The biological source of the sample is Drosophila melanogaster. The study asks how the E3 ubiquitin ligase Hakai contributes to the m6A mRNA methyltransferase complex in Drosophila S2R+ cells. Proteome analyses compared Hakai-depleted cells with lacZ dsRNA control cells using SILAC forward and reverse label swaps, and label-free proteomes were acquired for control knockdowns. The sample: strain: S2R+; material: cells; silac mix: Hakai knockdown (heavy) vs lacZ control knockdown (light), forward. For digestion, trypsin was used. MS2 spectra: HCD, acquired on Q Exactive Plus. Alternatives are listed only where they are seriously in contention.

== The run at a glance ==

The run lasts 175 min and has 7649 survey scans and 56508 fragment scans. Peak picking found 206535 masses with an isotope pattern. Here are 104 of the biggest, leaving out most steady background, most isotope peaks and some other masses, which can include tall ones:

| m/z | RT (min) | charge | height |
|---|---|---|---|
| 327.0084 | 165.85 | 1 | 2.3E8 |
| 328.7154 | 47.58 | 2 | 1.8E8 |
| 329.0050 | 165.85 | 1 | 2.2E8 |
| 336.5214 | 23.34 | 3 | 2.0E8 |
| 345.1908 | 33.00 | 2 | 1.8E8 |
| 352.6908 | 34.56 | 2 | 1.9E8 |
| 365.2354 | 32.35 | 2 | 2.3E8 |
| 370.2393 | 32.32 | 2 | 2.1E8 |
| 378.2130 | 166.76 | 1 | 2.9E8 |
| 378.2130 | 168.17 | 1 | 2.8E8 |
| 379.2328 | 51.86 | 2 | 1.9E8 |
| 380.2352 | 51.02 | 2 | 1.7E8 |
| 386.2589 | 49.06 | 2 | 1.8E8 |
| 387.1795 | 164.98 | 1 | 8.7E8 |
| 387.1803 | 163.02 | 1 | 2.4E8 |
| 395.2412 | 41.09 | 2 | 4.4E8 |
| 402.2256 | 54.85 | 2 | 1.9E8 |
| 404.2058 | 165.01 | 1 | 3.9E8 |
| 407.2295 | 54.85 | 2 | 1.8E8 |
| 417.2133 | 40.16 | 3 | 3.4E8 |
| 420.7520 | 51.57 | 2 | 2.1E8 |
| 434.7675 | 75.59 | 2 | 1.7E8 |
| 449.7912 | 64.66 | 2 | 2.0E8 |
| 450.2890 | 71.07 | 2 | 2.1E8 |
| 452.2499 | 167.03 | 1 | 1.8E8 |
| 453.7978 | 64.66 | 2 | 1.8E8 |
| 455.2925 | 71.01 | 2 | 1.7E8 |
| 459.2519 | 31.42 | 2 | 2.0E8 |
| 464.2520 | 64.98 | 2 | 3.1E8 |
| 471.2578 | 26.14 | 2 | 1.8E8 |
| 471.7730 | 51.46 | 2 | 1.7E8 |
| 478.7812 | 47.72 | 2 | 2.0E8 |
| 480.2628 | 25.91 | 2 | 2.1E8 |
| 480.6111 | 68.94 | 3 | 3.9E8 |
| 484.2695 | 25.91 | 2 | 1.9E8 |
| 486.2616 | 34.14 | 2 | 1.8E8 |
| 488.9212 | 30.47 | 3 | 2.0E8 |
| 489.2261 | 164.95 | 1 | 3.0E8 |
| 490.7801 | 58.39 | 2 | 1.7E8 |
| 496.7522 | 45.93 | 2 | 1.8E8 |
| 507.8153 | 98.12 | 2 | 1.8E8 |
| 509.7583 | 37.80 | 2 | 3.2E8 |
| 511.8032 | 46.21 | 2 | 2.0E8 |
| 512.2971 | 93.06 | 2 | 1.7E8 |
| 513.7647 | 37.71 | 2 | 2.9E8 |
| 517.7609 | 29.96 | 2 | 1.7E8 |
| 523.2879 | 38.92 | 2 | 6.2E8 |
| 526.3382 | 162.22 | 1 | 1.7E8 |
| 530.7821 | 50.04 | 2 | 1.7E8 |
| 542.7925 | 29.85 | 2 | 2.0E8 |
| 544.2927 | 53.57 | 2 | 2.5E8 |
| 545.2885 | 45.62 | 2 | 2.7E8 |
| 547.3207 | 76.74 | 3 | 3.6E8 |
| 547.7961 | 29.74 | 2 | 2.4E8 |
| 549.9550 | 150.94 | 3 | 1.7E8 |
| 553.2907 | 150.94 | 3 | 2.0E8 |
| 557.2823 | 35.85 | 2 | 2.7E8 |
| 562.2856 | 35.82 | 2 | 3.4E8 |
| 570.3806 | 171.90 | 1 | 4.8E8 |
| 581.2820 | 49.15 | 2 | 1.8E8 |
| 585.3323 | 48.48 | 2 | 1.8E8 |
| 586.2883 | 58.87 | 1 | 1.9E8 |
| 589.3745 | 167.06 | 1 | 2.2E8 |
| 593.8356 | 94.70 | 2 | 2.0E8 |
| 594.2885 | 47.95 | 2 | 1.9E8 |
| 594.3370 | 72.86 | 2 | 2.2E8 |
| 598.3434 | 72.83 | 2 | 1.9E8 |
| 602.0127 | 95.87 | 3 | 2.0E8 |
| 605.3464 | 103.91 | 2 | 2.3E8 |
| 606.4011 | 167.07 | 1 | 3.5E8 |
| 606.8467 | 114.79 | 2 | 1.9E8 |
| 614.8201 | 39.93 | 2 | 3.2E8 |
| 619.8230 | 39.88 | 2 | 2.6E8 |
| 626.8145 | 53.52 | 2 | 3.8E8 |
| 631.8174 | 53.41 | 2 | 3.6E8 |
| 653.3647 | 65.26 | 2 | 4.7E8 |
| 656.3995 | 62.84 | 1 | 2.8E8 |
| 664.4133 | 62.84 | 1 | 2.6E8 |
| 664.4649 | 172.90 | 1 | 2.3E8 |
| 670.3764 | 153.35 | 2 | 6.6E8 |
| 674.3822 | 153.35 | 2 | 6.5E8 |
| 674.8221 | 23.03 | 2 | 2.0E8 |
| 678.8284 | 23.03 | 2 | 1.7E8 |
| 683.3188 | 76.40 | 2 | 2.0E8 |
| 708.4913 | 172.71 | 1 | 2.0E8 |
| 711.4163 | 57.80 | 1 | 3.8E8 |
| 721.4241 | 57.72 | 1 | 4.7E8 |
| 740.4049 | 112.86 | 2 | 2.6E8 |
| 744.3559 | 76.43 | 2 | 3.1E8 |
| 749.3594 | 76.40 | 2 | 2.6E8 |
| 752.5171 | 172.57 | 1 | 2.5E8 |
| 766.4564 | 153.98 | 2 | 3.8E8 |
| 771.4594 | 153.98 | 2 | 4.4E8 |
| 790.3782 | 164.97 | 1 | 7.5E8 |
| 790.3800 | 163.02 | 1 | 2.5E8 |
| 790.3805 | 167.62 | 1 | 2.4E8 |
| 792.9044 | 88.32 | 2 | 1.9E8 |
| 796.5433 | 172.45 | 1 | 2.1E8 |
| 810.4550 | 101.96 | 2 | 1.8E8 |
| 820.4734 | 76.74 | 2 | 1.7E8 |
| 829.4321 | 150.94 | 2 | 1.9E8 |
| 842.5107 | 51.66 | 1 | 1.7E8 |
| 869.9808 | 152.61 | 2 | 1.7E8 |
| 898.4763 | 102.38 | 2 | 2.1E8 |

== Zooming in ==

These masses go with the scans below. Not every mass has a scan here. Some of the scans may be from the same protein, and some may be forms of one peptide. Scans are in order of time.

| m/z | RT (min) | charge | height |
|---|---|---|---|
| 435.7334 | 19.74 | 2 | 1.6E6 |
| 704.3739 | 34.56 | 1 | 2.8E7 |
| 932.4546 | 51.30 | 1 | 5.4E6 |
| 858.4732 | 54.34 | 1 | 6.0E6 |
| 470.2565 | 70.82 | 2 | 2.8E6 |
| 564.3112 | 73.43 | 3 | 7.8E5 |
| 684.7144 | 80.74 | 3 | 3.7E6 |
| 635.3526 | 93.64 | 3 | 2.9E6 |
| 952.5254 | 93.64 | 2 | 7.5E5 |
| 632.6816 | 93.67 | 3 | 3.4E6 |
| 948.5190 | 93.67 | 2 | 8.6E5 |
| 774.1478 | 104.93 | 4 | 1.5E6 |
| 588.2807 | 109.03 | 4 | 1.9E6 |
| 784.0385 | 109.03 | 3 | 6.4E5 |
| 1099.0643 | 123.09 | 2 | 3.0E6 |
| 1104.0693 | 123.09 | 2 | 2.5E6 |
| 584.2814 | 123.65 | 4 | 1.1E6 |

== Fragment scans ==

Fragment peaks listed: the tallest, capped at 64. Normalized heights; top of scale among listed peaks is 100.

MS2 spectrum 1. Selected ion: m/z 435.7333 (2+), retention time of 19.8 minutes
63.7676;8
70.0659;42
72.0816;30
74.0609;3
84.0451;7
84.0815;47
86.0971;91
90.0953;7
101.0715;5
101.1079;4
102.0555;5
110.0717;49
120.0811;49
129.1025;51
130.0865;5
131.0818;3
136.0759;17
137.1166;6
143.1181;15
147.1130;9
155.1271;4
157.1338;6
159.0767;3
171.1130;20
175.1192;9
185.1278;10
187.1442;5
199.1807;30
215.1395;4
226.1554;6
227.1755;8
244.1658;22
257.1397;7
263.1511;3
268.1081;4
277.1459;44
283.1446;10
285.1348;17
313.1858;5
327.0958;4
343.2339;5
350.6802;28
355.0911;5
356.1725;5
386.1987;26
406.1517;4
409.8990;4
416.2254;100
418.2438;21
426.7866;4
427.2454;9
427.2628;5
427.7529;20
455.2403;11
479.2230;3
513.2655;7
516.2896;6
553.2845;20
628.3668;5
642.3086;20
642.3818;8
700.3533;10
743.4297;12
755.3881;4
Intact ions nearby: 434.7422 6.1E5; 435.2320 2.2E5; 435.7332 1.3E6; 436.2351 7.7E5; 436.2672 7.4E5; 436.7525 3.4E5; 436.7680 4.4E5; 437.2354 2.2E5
Fragment matches: {"70.0659": "imm. P", "72.0816": "imm. V", "110.0717": "imm. H", "120.0811": "imm. F", "143.1181": "a2", "171.1130": "b2", "175.1192": "y1", "257.1397": "int(FH-CO)", "277.1459": "y5²⁺", "285.1348": "int(FH)", "350.6802": "y6²⁺", "356.1725": "int(AFH)", "386.1987": "y7²⁺", "416.2254": "y4", "427.2454": "a4", "455.2403": "b4", "553.2845": "y5", "700.3533": "y6"}
ID: VAFHPSGR
Assignment confidence: very high
From: SD09427p (U4-U6-60K, Q9VVI0)

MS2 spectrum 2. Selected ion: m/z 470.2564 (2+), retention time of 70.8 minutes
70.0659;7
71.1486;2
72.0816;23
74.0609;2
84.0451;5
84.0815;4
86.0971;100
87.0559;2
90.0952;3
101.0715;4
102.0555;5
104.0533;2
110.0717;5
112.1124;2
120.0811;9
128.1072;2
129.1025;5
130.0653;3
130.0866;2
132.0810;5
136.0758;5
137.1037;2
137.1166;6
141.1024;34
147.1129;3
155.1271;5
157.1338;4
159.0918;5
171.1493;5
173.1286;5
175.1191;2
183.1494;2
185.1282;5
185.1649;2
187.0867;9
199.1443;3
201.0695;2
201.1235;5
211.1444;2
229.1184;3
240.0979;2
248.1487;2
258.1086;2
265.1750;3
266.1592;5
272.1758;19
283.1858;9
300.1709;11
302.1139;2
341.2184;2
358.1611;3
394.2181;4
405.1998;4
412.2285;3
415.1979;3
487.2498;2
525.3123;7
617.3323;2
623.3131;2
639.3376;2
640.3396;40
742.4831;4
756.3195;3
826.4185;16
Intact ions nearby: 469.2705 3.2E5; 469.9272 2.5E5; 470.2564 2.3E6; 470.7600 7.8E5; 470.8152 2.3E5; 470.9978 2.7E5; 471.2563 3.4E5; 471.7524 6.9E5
Fragment matches: {"84.0451": "imm. E-H2O", "86.0971": "imm. L/I", "101.0715": "imm. Q", "102.0555": "imm. E", "137.1166": "y1-H2O", "155.1271": "y1", "159.0918": "imm. W", "201.1235": "int(DL-CO)", "229.1184": "int(DL)", "240.0979": "int(EQ-H2O)", "258.1086": "int(EQ)", "265.1750": "y2-H2O", "266.1592": "y2-NH3", "272.1758": "a2", "283.1858": "y2", "300.1709": "b2", "302.1139": "int(WD)", "358.1611": "int(DLE)", "394.2181": "y3-H2O", "405.1998": "y6-NH3²⁺", "412.2285": "y3", "415.1979": "b3", "525.3123": "y4", "623.3131": "y5-NH3", "640.3396": "y5", "826.4185": "y6"}
ID: LWDLEQK[+8.0142]
Assignment confidence: very high
From: SD09427p (U4-U6-60K, Q9VVI0)

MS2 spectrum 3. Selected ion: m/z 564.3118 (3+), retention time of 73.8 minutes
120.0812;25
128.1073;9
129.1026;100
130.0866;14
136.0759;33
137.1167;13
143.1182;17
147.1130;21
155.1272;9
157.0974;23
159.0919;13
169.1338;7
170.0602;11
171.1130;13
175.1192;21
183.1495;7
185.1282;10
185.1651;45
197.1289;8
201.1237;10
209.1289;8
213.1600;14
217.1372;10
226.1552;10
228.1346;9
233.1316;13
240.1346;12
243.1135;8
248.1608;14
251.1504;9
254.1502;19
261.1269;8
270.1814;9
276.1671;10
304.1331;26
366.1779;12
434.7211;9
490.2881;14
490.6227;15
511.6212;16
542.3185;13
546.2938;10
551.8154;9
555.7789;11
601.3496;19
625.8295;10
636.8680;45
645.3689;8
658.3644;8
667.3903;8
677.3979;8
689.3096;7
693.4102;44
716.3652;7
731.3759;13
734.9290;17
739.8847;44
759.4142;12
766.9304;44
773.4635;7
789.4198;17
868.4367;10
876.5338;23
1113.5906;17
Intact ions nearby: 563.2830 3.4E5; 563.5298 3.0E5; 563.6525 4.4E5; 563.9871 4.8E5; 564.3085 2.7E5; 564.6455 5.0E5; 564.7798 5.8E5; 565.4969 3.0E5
Fragment matches: {"129.1026": "y1-H2O", "130.0866": "y1-NH3", "147.1130": "y1", "185.1651": "a2", "213.1600": "b2", "248.1608": "y2", "625.8295": "y11²⁺", "731.3759": "y13-NH3²⁺", "739.8847": "y13²⁺", "789.4198": "b7", "1113.5906": "y10"}
ID: LVLDHPNDNAQLLTK
Assignment confidence: high
From: ADAM metalloprotease (Meltrin, Q6QU65)

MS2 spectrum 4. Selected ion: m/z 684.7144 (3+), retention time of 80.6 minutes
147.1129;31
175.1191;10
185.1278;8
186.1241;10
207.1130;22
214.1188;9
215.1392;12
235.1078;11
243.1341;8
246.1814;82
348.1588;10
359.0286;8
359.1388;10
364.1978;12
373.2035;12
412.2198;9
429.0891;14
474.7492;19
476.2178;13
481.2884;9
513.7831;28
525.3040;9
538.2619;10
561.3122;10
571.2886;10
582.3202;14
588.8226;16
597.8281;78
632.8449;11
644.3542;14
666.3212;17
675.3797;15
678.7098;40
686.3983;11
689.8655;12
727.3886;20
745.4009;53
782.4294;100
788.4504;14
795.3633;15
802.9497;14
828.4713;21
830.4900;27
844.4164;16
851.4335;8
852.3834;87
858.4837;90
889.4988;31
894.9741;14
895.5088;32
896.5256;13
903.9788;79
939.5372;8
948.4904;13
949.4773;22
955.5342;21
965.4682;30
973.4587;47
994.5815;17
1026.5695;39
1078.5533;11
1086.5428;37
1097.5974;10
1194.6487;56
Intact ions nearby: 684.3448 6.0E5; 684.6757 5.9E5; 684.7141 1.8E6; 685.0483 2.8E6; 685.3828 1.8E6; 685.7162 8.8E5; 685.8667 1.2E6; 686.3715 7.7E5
Fragment matches: {"147.1129": "y1", "215.1392": "int(TI)", "246.1814": "y2", "364.1978": "b6-H2O²⁺", "373.2035": "b6²⁺", "481.2884": "b4", "582.3202": "b10²⁺", "588.8226": "y11-H2O²⁺", "597.8281": "y11²⁺", "632.8449": "b11²⁺", "644.3542": "b5", "678.7098": "precursor-H2O³⁺", "689.8655": "b12²⁺", "727.3886": "b6-H2O", "745.4009": "b6", "788.4504": "y7", "802.9497": "b14²⁺", "830.4900": "a7", "858.4837": "b7", "889.4988": "y8", "894.9741": "b16-H2O²⁺", "903.9788": "b16²⁺", "955.5342": "b8", "1026.5695": "b9", "1097.5974": "y10", "1194.6487": "y11"}
ID: RQPVYTIPAHTNLISDVK
Assignment confidence: very high
From: SD09427p (U4-U6-60K, Q9VVI0)
Probably co-isolated: KGESQTNVEIIGEQDFTR, 3+, precursor 684.34. Ions: y1 175.1191, b2 186.1241, y4 538.2619, y5 666.3212, y6 795.3633, b8 844.4164, y7 852.3834, y8 965.4682, b9 973.4587, y9 1078.5533, b10 1086.5428

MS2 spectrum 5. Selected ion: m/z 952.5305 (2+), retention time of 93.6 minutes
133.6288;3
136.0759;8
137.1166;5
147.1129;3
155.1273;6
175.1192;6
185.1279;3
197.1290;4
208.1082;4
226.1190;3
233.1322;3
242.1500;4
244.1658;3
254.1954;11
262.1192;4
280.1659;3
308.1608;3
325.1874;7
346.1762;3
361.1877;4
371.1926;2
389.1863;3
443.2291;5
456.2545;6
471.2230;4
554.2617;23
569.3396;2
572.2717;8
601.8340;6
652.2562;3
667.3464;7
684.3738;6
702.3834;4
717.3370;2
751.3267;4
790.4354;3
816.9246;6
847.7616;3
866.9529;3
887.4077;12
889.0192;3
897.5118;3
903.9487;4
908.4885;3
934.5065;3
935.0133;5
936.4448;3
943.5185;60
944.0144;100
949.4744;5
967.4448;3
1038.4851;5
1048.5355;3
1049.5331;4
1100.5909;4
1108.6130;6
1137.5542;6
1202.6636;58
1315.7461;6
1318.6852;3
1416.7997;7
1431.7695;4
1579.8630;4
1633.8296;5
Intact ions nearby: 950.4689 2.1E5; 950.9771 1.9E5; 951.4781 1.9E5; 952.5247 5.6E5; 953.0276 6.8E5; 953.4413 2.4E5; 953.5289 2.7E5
Fragment matches: {"136.0759": "imm. Y", "137.1166": "y1-H2O", "155.1273": "y1", "197.1290": "int(PV)", "208.1082": "b2-H2O", "226.1190": "b2", "254.1954": "y2", "308.1608": "b3-NH3", "325.1874": "b3", "456.2545": "y4", "471.2230": "b4-NH3", "569.3396": "y5", "572.2717": "b5-NH3", "601.8340": "y11²⁺", "684.3738": "b6-H2O", "702.3834": "b6", "790.4354": "y14²⁺", "816.9246": "b15-H2O²⁺", "866.9529": "b16-NH3²⁺", "897.5118": "y8", "943.5185": "precursor-H2O²⁺", "944.0144": "precursor-NH3²⁺", "1202.6636": "y11", "1315.7461": "y12", "1318.6852": "b12-NH3", "1416.7997": "y13", "1431.7695": "b13-NH3", "1579.8630": "y14", "1633.8296": "b15-NH3"}
ID: QPVYTIPAHTNLISDVK[+8.0142]
Assignment confidence: high
From: SD09427p (U4-U6-60K, Q9VVI0)

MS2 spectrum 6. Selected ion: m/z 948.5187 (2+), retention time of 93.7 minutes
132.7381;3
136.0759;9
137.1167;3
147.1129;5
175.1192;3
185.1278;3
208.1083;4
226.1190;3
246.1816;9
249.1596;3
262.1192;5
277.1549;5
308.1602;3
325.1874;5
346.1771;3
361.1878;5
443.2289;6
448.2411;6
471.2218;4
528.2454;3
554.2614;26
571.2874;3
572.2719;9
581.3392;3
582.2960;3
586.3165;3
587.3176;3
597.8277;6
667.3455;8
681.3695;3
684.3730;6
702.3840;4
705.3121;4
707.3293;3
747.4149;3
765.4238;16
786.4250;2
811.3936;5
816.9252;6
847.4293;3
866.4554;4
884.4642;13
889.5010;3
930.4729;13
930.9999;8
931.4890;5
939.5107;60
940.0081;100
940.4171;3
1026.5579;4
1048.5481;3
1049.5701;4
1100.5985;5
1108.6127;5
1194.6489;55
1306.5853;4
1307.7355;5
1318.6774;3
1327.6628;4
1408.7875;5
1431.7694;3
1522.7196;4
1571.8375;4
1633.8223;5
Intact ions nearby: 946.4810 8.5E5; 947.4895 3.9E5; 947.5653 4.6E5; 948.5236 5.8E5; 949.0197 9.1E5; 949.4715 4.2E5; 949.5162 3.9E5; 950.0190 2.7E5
Relative to scan 5, this peptide measures about 8.02 Da lighter. Shared peaks include scan 5's b2, b3 and b6. Moved by the same mass, divided by the ion's charge: scan 5's y4 to 448.2411, y8 to 889.5010, y11 to 1194.6489, y11²⁺ to 597.8277, y12 to 1307.7355.
Fragment matches: {"136.0759": "imm. Y", "147.1129": "y1", "208.1083": "b2-H2O", "226.1190": "b2", "246.1816": "y2", "308.1602": "b3-NH3", "325.1874": "b3", "448.2411": "y4", "471.2218": "b4-NH3", "571.2874": "b5-H2O", "572.2719": "b5-NH3", "597.8277": "y11²⁺", "684.3730": "b6-H2O", "702.3840": "b6", "786.4250": "y14²⁺", "816.9252": "b15-H2O²⁺", "866.4554": "b16-H2O²⁺", "889.5010": "y8", "939.5107": "precursor-H2O²⁺", "940.0081": "precursor-NH3²⁺", "1026.5579": "y9", "1194.6489": "y11", "1307.7355": "y12", "1318.6774": "b12-NH3", "1408.7875": "y13", "1431.7694": "b13-NH3", "1571.8375": "y14", "1633.8223": "b15-NH3"}
ID: QPVYTIPAHTNLISDVK
Assignment confidence: very high
From: SD09427p (U4-U6-60K, Q9VVI0)

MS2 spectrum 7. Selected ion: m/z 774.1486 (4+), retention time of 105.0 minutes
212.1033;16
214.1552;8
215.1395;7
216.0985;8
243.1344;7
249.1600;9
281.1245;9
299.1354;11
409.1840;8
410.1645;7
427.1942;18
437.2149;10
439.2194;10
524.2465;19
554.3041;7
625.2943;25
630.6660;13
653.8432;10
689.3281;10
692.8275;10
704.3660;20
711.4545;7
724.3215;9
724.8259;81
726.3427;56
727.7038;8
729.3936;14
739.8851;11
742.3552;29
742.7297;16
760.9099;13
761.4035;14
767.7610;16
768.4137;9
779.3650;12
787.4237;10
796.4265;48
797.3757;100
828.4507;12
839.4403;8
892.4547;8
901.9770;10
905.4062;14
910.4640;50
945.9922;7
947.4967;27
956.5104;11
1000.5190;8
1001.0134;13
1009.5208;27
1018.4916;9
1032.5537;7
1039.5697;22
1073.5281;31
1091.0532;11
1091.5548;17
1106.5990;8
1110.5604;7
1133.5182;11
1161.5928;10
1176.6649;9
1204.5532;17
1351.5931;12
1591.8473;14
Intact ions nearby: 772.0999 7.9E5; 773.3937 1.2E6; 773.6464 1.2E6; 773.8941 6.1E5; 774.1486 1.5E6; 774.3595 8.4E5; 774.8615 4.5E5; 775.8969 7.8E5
Fragment matches: {"212.1033": "int(PN)", "215.1395": "b2", "216.0985": "int(SQ)", "281.1245": "int(PNS-H2O)", "299.1354": "int(PNS)", "427.1942": "int(PNSQ)", "437.2149": "y3", "524.2465": "y4", "625.2943": "y5", "630.6660": "b18³⁺", "692.8275": "y12-H2O²⁺", "704.3660": "b13²⁺", "726.3427": "y6", "727.7038": "b20³⁺", "760.9099": "b14²⁺", "779.3650": "y7-H2O", "787.4237": "b15-H2O²⁺", "796.4265": "b15²⁺", "797.3757": "y7", "892.4547": "y8-H2O", "901.9770": "b17²⁺", "910.4640": "y8", "1000.5190": "b19-H2O²⁺", "1001.0134": "b19-NH3²⁺", "1009.5208": "b19²⁺", "1073.5281": "y9", "1091.0532": "b20²⁺", "1091.5548": "b20²⁺ iso1", "1106.5990": "b10", "1591.8473": "b15"}
ID: TLQGHDNKVISVDIAPNSQYIATTSFDR as its M+3 isotope
Assignment confidence: very high
From: SD09427p (U4-U6-60K, Q9VVI0)

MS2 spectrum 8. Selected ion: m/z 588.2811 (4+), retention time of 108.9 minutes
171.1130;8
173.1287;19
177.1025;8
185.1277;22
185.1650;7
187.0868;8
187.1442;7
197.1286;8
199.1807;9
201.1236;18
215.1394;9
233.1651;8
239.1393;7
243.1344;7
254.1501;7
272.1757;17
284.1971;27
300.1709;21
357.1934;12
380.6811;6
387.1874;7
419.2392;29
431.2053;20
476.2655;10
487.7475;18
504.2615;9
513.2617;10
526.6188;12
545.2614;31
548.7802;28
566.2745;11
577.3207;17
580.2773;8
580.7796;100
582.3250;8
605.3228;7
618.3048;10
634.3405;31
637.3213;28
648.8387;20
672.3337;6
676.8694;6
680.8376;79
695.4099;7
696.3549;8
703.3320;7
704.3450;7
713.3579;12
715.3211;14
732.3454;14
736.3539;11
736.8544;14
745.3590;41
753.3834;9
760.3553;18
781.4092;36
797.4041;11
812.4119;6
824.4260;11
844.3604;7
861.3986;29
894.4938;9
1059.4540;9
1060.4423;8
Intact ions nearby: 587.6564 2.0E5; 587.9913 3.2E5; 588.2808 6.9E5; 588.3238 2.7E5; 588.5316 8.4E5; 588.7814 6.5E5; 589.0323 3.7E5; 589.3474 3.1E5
Fragment matches: {"173.1287": "int(SI-CO)", "185.1277": "y1", "187.1442": "int(IT-CO)", "197.1286": "int(IT-H2O)", "201.1236": "int(SI)", "215.1394": "int(IT)", "272.1757": "a2", "300.1709": "b2", "357.1934": "b3", "380.6811": "y6²⁺", "387.1874": "int(SIAD)", "419.2392": "y3", "431.2053": "y7²⁺", "476.2655": "a4", "487.7475": "y8²⁺", "504.2615": "b4", "513.2617": "y9-CH4SO²⁺", "545.2614": "y9²⁺", "548.7802": "y10-CH4SO²⁺", "566.2745": "y4", "580.7796": "y10²⁺", "605.3228": "y11-CH4SO²⁺", "618.3048": "b5", "637.3213": "y11²⁺", "648.8387": "y12-CH4SO²⁺", "680.8376": "y12²⁺", "696.3549": "y6-CH4SO", "703.3320": "y5", "713.3579": "y13-CH4SO²⁺", "715.3211": "b6-NH3", "732.3454": "b6", "736.3539": "y13-H2O²⁺", "736.8544": "y13-H2O²⁺ iso1", "745.3590": "y13²⁺", "760.3553": "y6", "797.4041": "y7-CH4SO", "844.3604": "b7-NH3", "1059.4540": "b9-H2O", "1060.4423": "b9-NH3"}
ID: LWGFNNEESIADITGHM[+15.9949]PHR[+10.0083]
Assignment confidence: very high
From: SD09427p (U4-U6-60K, Q9VVI0)

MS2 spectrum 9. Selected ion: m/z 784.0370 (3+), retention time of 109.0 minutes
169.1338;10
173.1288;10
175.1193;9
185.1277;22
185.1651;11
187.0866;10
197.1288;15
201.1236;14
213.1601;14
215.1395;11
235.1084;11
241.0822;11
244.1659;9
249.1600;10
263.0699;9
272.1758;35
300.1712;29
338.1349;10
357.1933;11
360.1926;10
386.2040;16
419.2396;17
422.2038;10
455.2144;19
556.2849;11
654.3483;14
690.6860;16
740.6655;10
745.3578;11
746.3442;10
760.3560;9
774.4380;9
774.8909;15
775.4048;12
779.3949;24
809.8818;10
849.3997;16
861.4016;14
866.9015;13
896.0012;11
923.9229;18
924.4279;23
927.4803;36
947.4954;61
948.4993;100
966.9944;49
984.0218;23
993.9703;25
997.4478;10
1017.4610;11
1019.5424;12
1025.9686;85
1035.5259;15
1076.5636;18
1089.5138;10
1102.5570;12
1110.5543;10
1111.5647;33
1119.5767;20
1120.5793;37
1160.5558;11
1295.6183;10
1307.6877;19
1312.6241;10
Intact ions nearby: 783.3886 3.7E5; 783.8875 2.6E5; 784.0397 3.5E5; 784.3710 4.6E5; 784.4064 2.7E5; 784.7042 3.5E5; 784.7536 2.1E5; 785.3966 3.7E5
The same neutral mass as scan 8, at another charge and at about the same time. Recurring here: that scan's b2, b3, y1, y3, y6 and y13²⁺.
Fragment matches: {"185.1277": "y1", "272.1758": "a2", "300.1712": "b2", "357.1933": "b3", "419.2396": "y3", "422.2038": "y7-H2O²⁺", "745.3578": "y13²⁺", "746.3442": "y19³⁺", "760.3560": "y6", "809.8818": "y14²⁺", "866.9015": "y15²⁺", "923.9229": "y16²⁺", "924.4279": "y16²⁺ iso1", "993.9703": "y18-CH4SO²⁺", "1017.4610": "y18-NH3²⁺", "1025.9686": "y18²⁺", "1089.5138": "y9", "1160.5558": "y10"}
ID: LWGFNNEESIADITGHM[+15.9949]PHR[+10.0083]
Assignment confidence: very high
From: SD09427p (U4-U6-60K, Q9VVI0)

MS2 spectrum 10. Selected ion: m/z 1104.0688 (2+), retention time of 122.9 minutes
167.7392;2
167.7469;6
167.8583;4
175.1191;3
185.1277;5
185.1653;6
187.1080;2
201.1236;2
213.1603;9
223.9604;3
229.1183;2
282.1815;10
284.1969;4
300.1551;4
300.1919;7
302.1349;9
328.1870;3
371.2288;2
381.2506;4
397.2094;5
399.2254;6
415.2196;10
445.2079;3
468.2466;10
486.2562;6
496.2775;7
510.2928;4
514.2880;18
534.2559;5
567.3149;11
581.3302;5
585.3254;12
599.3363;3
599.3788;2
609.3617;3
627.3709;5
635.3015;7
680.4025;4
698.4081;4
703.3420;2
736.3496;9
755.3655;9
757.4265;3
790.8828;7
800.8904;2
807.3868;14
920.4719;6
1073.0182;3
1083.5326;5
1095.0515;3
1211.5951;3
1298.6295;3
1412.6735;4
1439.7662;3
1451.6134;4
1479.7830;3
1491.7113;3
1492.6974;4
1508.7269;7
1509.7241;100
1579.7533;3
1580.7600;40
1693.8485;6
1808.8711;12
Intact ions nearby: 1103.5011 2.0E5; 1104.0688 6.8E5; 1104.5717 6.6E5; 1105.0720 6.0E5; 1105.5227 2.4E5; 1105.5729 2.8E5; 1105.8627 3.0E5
Fragment matches: {"185.1277": "y1", "185.1653": "a2", "187.1080": "int(SV)", "201.1236": "int(IS)", "213.1603": "b2", "229.1183": "int(DI)", "282.1815": "b3-H2O", "300.1551": "y2", "300.1919": "b3", "302.1349": "int(SVD)", "328.1870": "int(VDI)", "381.2506": "b4-H2O", "397.2094": "int(DIAP)", "399.2254": "int(VDIA)", "415.2196": "int(ISVD)", "496.2775": "b5-H2O", "514.2880": "b5", "534.2559": "y4", "599.3788": "a6", "609.3617": "b6-H2O", "627.3709": "b6", "635.3015": "y5", "680.4025": "b7-H2O", "698.4081": "b7", "703.3420": "int(PNSQYI)", "736.3496": "y6", "755.3655": "y13²⁺", "790.8828": "y14²⁺", "807.3868": "y7", "920.4719": "y8", "1083.5326": "y9", "1095.0515": "precursor-H2O²⁺", "1211.5951": "y10", "1298.6295": "y11", "1412.6735": "y12", "1491.7113": "y13-H2O", "1492.6974": "y13-NH3", "1509.7241": "y13", "1580.7600": "y14", "1693.8485": "y15", "1808.8711": "y16"}
ID: VISVDIAPNSQYIATTSFDR[+10.0083]
Assignment confidence: very high
From: SD09427p (U4-U6-60K, Q9VVI0)

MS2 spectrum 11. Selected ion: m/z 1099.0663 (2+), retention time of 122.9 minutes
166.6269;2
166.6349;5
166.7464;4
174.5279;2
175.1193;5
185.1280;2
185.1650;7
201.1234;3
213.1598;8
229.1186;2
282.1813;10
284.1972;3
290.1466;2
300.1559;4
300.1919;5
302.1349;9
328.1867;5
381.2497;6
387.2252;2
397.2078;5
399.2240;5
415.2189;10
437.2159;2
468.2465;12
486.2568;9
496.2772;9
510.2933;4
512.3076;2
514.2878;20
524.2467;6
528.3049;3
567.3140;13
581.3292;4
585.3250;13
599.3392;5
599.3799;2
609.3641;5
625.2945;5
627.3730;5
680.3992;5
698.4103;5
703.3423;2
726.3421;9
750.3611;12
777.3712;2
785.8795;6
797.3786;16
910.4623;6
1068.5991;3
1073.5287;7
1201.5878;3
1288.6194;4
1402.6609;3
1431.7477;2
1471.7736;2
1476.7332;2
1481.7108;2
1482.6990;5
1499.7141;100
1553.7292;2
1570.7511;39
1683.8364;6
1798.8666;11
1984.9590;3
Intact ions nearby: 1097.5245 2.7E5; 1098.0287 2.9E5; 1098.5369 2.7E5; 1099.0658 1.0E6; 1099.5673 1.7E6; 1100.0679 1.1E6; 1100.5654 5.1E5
Compared with scan 10, the neutral mass is about 10.01 Da lighter. Shared peaks include that scan's b2, b3, b5, b6 and b7. Shifted by that mass: scan 10's y1 to 175.1193, y2 to 290.1466, y4 to 524.2467, y5 to 625.2945, y6 to 726.3421.
Fragment matches: {"175.1193": "y1", "185.1280": "int(IA)", "185.1650": "a2", "201.1234": "int(IS)", "213.1598": "b2", "229.1186": "int(DI)", "282.1813": "b3-H2O", "290.1466": "y2", "300.1559": "int(DIA)", "300.1919": "b3", "302.1349": "int(SVD)", "328.1867": "int(VDI)", "381.2497": "b4-H2O", "387.2252": "int(IATT)", "397.2078": "int(DIAP)", "399.2240": "int(VDIA)", "415.2189": "int(ISVD)", "437.2159": "y3", "496.2772": "b5-H2O", "514.2878": "b5", "524.2467": "y4", "599.3799": "a6", "609.3641": "b6-H2O", "625.2945": "y5", "627.3730": "b6", "680.3992": "b7-H2O", "698.4103": "b7", "703.3423": "int(PNSQYI)", "726.3421": "y6", "750.3611": "y13²⁺", "777.3712": "y14-NH3²⁺", "785.8795": "y14²⁺", "797.3786": "y7", "910.4623": "y8", "1073.5287": "y9", "1201.5878": "y10", "1288.6194": "y11", "1402.6609": "y12", "1471.7736": "b14", "1481.7108": "y13-H2O", "1482.6990": "y13-NH3", "1499.7141": "y13", "1553.7292": "y14-NH3", "1570.7511": "y14", "1683.8364": "y15", "1798.8666": "y16", "1984.9590": "y18"}
ID: VISVDIAPNSQYIATTSFDR
Assignment confidence: very high
From: SD09427p (U4-U6-60K, Q9VVI0)

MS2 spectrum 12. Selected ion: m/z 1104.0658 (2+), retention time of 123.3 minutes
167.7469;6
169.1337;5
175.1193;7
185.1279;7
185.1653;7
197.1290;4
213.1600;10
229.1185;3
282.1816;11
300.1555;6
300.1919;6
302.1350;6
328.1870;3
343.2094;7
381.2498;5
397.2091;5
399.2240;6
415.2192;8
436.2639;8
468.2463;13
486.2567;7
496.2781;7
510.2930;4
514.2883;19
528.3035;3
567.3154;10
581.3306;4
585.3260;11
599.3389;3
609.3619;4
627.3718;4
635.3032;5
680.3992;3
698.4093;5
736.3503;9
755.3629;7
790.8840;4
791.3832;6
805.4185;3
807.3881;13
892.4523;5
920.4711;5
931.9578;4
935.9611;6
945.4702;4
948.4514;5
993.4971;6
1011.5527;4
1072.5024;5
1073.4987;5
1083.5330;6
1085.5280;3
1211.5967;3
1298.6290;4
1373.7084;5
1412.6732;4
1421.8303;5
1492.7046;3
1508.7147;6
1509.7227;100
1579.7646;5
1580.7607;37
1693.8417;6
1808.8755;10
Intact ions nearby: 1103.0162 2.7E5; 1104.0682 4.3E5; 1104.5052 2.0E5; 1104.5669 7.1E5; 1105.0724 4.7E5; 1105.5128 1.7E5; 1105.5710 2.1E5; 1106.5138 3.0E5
Same precursor as scan 10 and at about the same time. Recurring here: scan 10's y11, y12, y13, y13²⁺, y14, y14²⁺, y15 and y16.
Fragment matches: {"185.1279": "y1", "185.1653": "a2", "213.1600": "b2", "229.1185": "int(DI)", "282.1816": "b3-H2O", "300.1555": "y2", "300.1919": "b3", "302.1350": "int(SVD)", "328.1870": "int(VDI)", "381.2498": "b4-H2O", "397.2091": "int(DIAP)", "399.2240": "int(VDIA)", "415.2192": "int(ISVD)", "496.2781": "b5-H2O", "514.2883": "b5", "609.3619": "b6-H2O", "627.3718": "b6", "635.3032": "y5", "680.3992": "b7-H2O", "698.4093": "b7", "736.3503": "y6", "755.3629": "y13²⁺", "790.8840": "y14²⁺", "791.3832": "y14²⁺ iso1", "807.3881": "y7", "920.4711": "y8", "945.4702": "y17-H2O²⁺", "1083.5330": "y9", "1211.5967": "y10", "1298.6290": "y11", "1412.6732": "y12", "1492.7046": "y13-NH3", "1509.7227": "y13", "1580.7607": "y14", "1693.8417": "y15", "1808.8755": "y16"}
ID: VISVDIAPNSQYIATTSFDR[+10.0083]
Assignment confidence: very high
From: SD09427p (U4-U6-60K, Q9VVI0)

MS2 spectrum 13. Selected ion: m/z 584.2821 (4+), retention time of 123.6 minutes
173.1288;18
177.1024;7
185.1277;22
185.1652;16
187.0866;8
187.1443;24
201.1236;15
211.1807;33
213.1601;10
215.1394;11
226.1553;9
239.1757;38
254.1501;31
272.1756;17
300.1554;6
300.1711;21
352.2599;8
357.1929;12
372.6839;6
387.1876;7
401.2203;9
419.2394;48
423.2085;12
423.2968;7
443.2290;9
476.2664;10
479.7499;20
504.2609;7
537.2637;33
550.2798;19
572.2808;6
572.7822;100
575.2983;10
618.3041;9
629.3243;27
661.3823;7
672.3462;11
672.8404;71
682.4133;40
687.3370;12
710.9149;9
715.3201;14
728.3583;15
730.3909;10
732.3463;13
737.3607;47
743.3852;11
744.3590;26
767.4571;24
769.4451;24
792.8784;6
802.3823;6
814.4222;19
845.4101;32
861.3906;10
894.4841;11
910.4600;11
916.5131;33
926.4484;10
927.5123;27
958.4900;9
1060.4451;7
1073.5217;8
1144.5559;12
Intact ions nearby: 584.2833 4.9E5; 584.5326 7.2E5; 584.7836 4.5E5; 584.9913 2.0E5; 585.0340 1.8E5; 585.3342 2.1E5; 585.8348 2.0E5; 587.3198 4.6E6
Relative to scan 9, this peptide measures about 15.99 Da lighter. Recurring here: scan 9's b2, b3, y1 and y3. Moved by the same mass, divided by the ion's charge: scan 9's y6 to 744.3590, y9 to 1073.5217, y10 to 1144.5559, y13²⁺ to 737.3607.
Fragment matches: {"173.1288": "int(SI-CO)", "185.1277": "y1", "187.1443": "int(IT-CO)", "201.1236": "int(SI)", "215.1394": "int(IT)", "272.1756": "a2", "300.1554": "int(IAD)", "300.1711": "b2", "357.1929": "b3", "372.6839": "y6²⁺", "387.1876": "int(SIAD)", "419.2394": "y3", "423.2085": "y7²⁺", "476.2664": "a4", "479.7499": "y8²⁺", "504.2609": "b4", "537.2637": "y9²⁺", "550.2798": "y4", "572.7822": "y10²⁺", "618.3041": "b5", "629.3243": "y11²⁺", "672.8404": "y12²⁺", "687.3370": "y5", "715.3201": "b6-NH3", "728.3583": "y13-H2O²⁺", "732.3463": "b6", "737.3607": "y13²⁺", "744.3590": "y6", "792.8784": "y14-H2O²⁺", "845.4101": "y7", "861.3906": "b7", "958.4900": "y8", "1060.4451": "b9-NH3", "1073.5217": "y9", "1144.5559": "y10"}
ID: LWGFNNEESIADITGHMPHR[+10.0083]
Assignment confidence: very high
From: SD09427p (U4-U6-60K, Q9VVI0)

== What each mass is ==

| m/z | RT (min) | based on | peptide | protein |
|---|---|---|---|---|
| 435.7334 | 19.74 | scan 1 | VAFHPSGR | U4-U6-60K |
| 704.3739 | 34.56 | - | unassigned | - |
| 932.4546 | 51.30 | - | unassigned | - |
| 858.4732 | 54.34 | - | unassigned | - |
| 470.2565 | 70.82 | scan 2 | LWDLEQK[+8.0142] | U4-U6-60K |
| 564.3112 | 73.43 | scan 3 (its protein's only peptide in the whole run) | LVLDHPNDNAQLLTK | Meltrin (rests on one peptide) |
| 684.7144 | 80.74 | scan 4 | RQPVYTIPAHTNLISDVK | U4-U6-60K |
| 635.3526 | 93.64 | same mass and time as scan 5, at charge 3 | QPVYTIPAHTNLISDVK[+8.0142] | U4-U6-60K |
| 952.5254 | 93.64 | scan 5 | QPVYTIPAHTNLISDVK[+8.0142] | U4-U6-60K |
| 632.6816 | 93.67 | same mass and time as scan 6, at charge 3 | QPVYTIPAHTNLISDVK | U4-U6-60K |
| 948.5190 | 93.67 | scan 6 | QPVYTIPAHTNLISDVK | U4-U6-60K |
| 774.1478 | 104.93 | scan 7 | TLQGHDNKVISVDIAPNSQYIATTSFDR as its M+3 isotope | U4-U6-60K |
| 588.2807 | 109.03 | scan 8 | LWGFNNEESIADITGHM[+15.9949]PHR[+10.0083] | U4-U6-60K |
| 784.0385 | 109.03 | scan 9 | LWGFNNEESIADITGHM[+15.9949]PHR[+10.0083] | U4-U6-60K |
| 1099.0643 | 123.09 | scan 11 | VISVDIAPNSQYIATTSFDR | U4-U6-60K |
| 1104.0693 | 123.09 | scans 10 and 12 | VISVDIAPNSQYIATTSFDR[+10.0083] | U4-U6-60K |
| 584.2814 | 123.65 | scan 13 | LWGFNNEESIADITGHMPHR[+10.0083] | U4-U6-60K |

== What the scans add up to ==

- Scans 1, 2, 4, 5, 6, 7, 8, 9, 10, 11, 12 and 13: 7 peptides of SD09427p (U4-U6-60K, Q9VVI0). These scans cover residues 336-355, 359-366, 379-385, 469-486 and 517-544 of its 553 residues.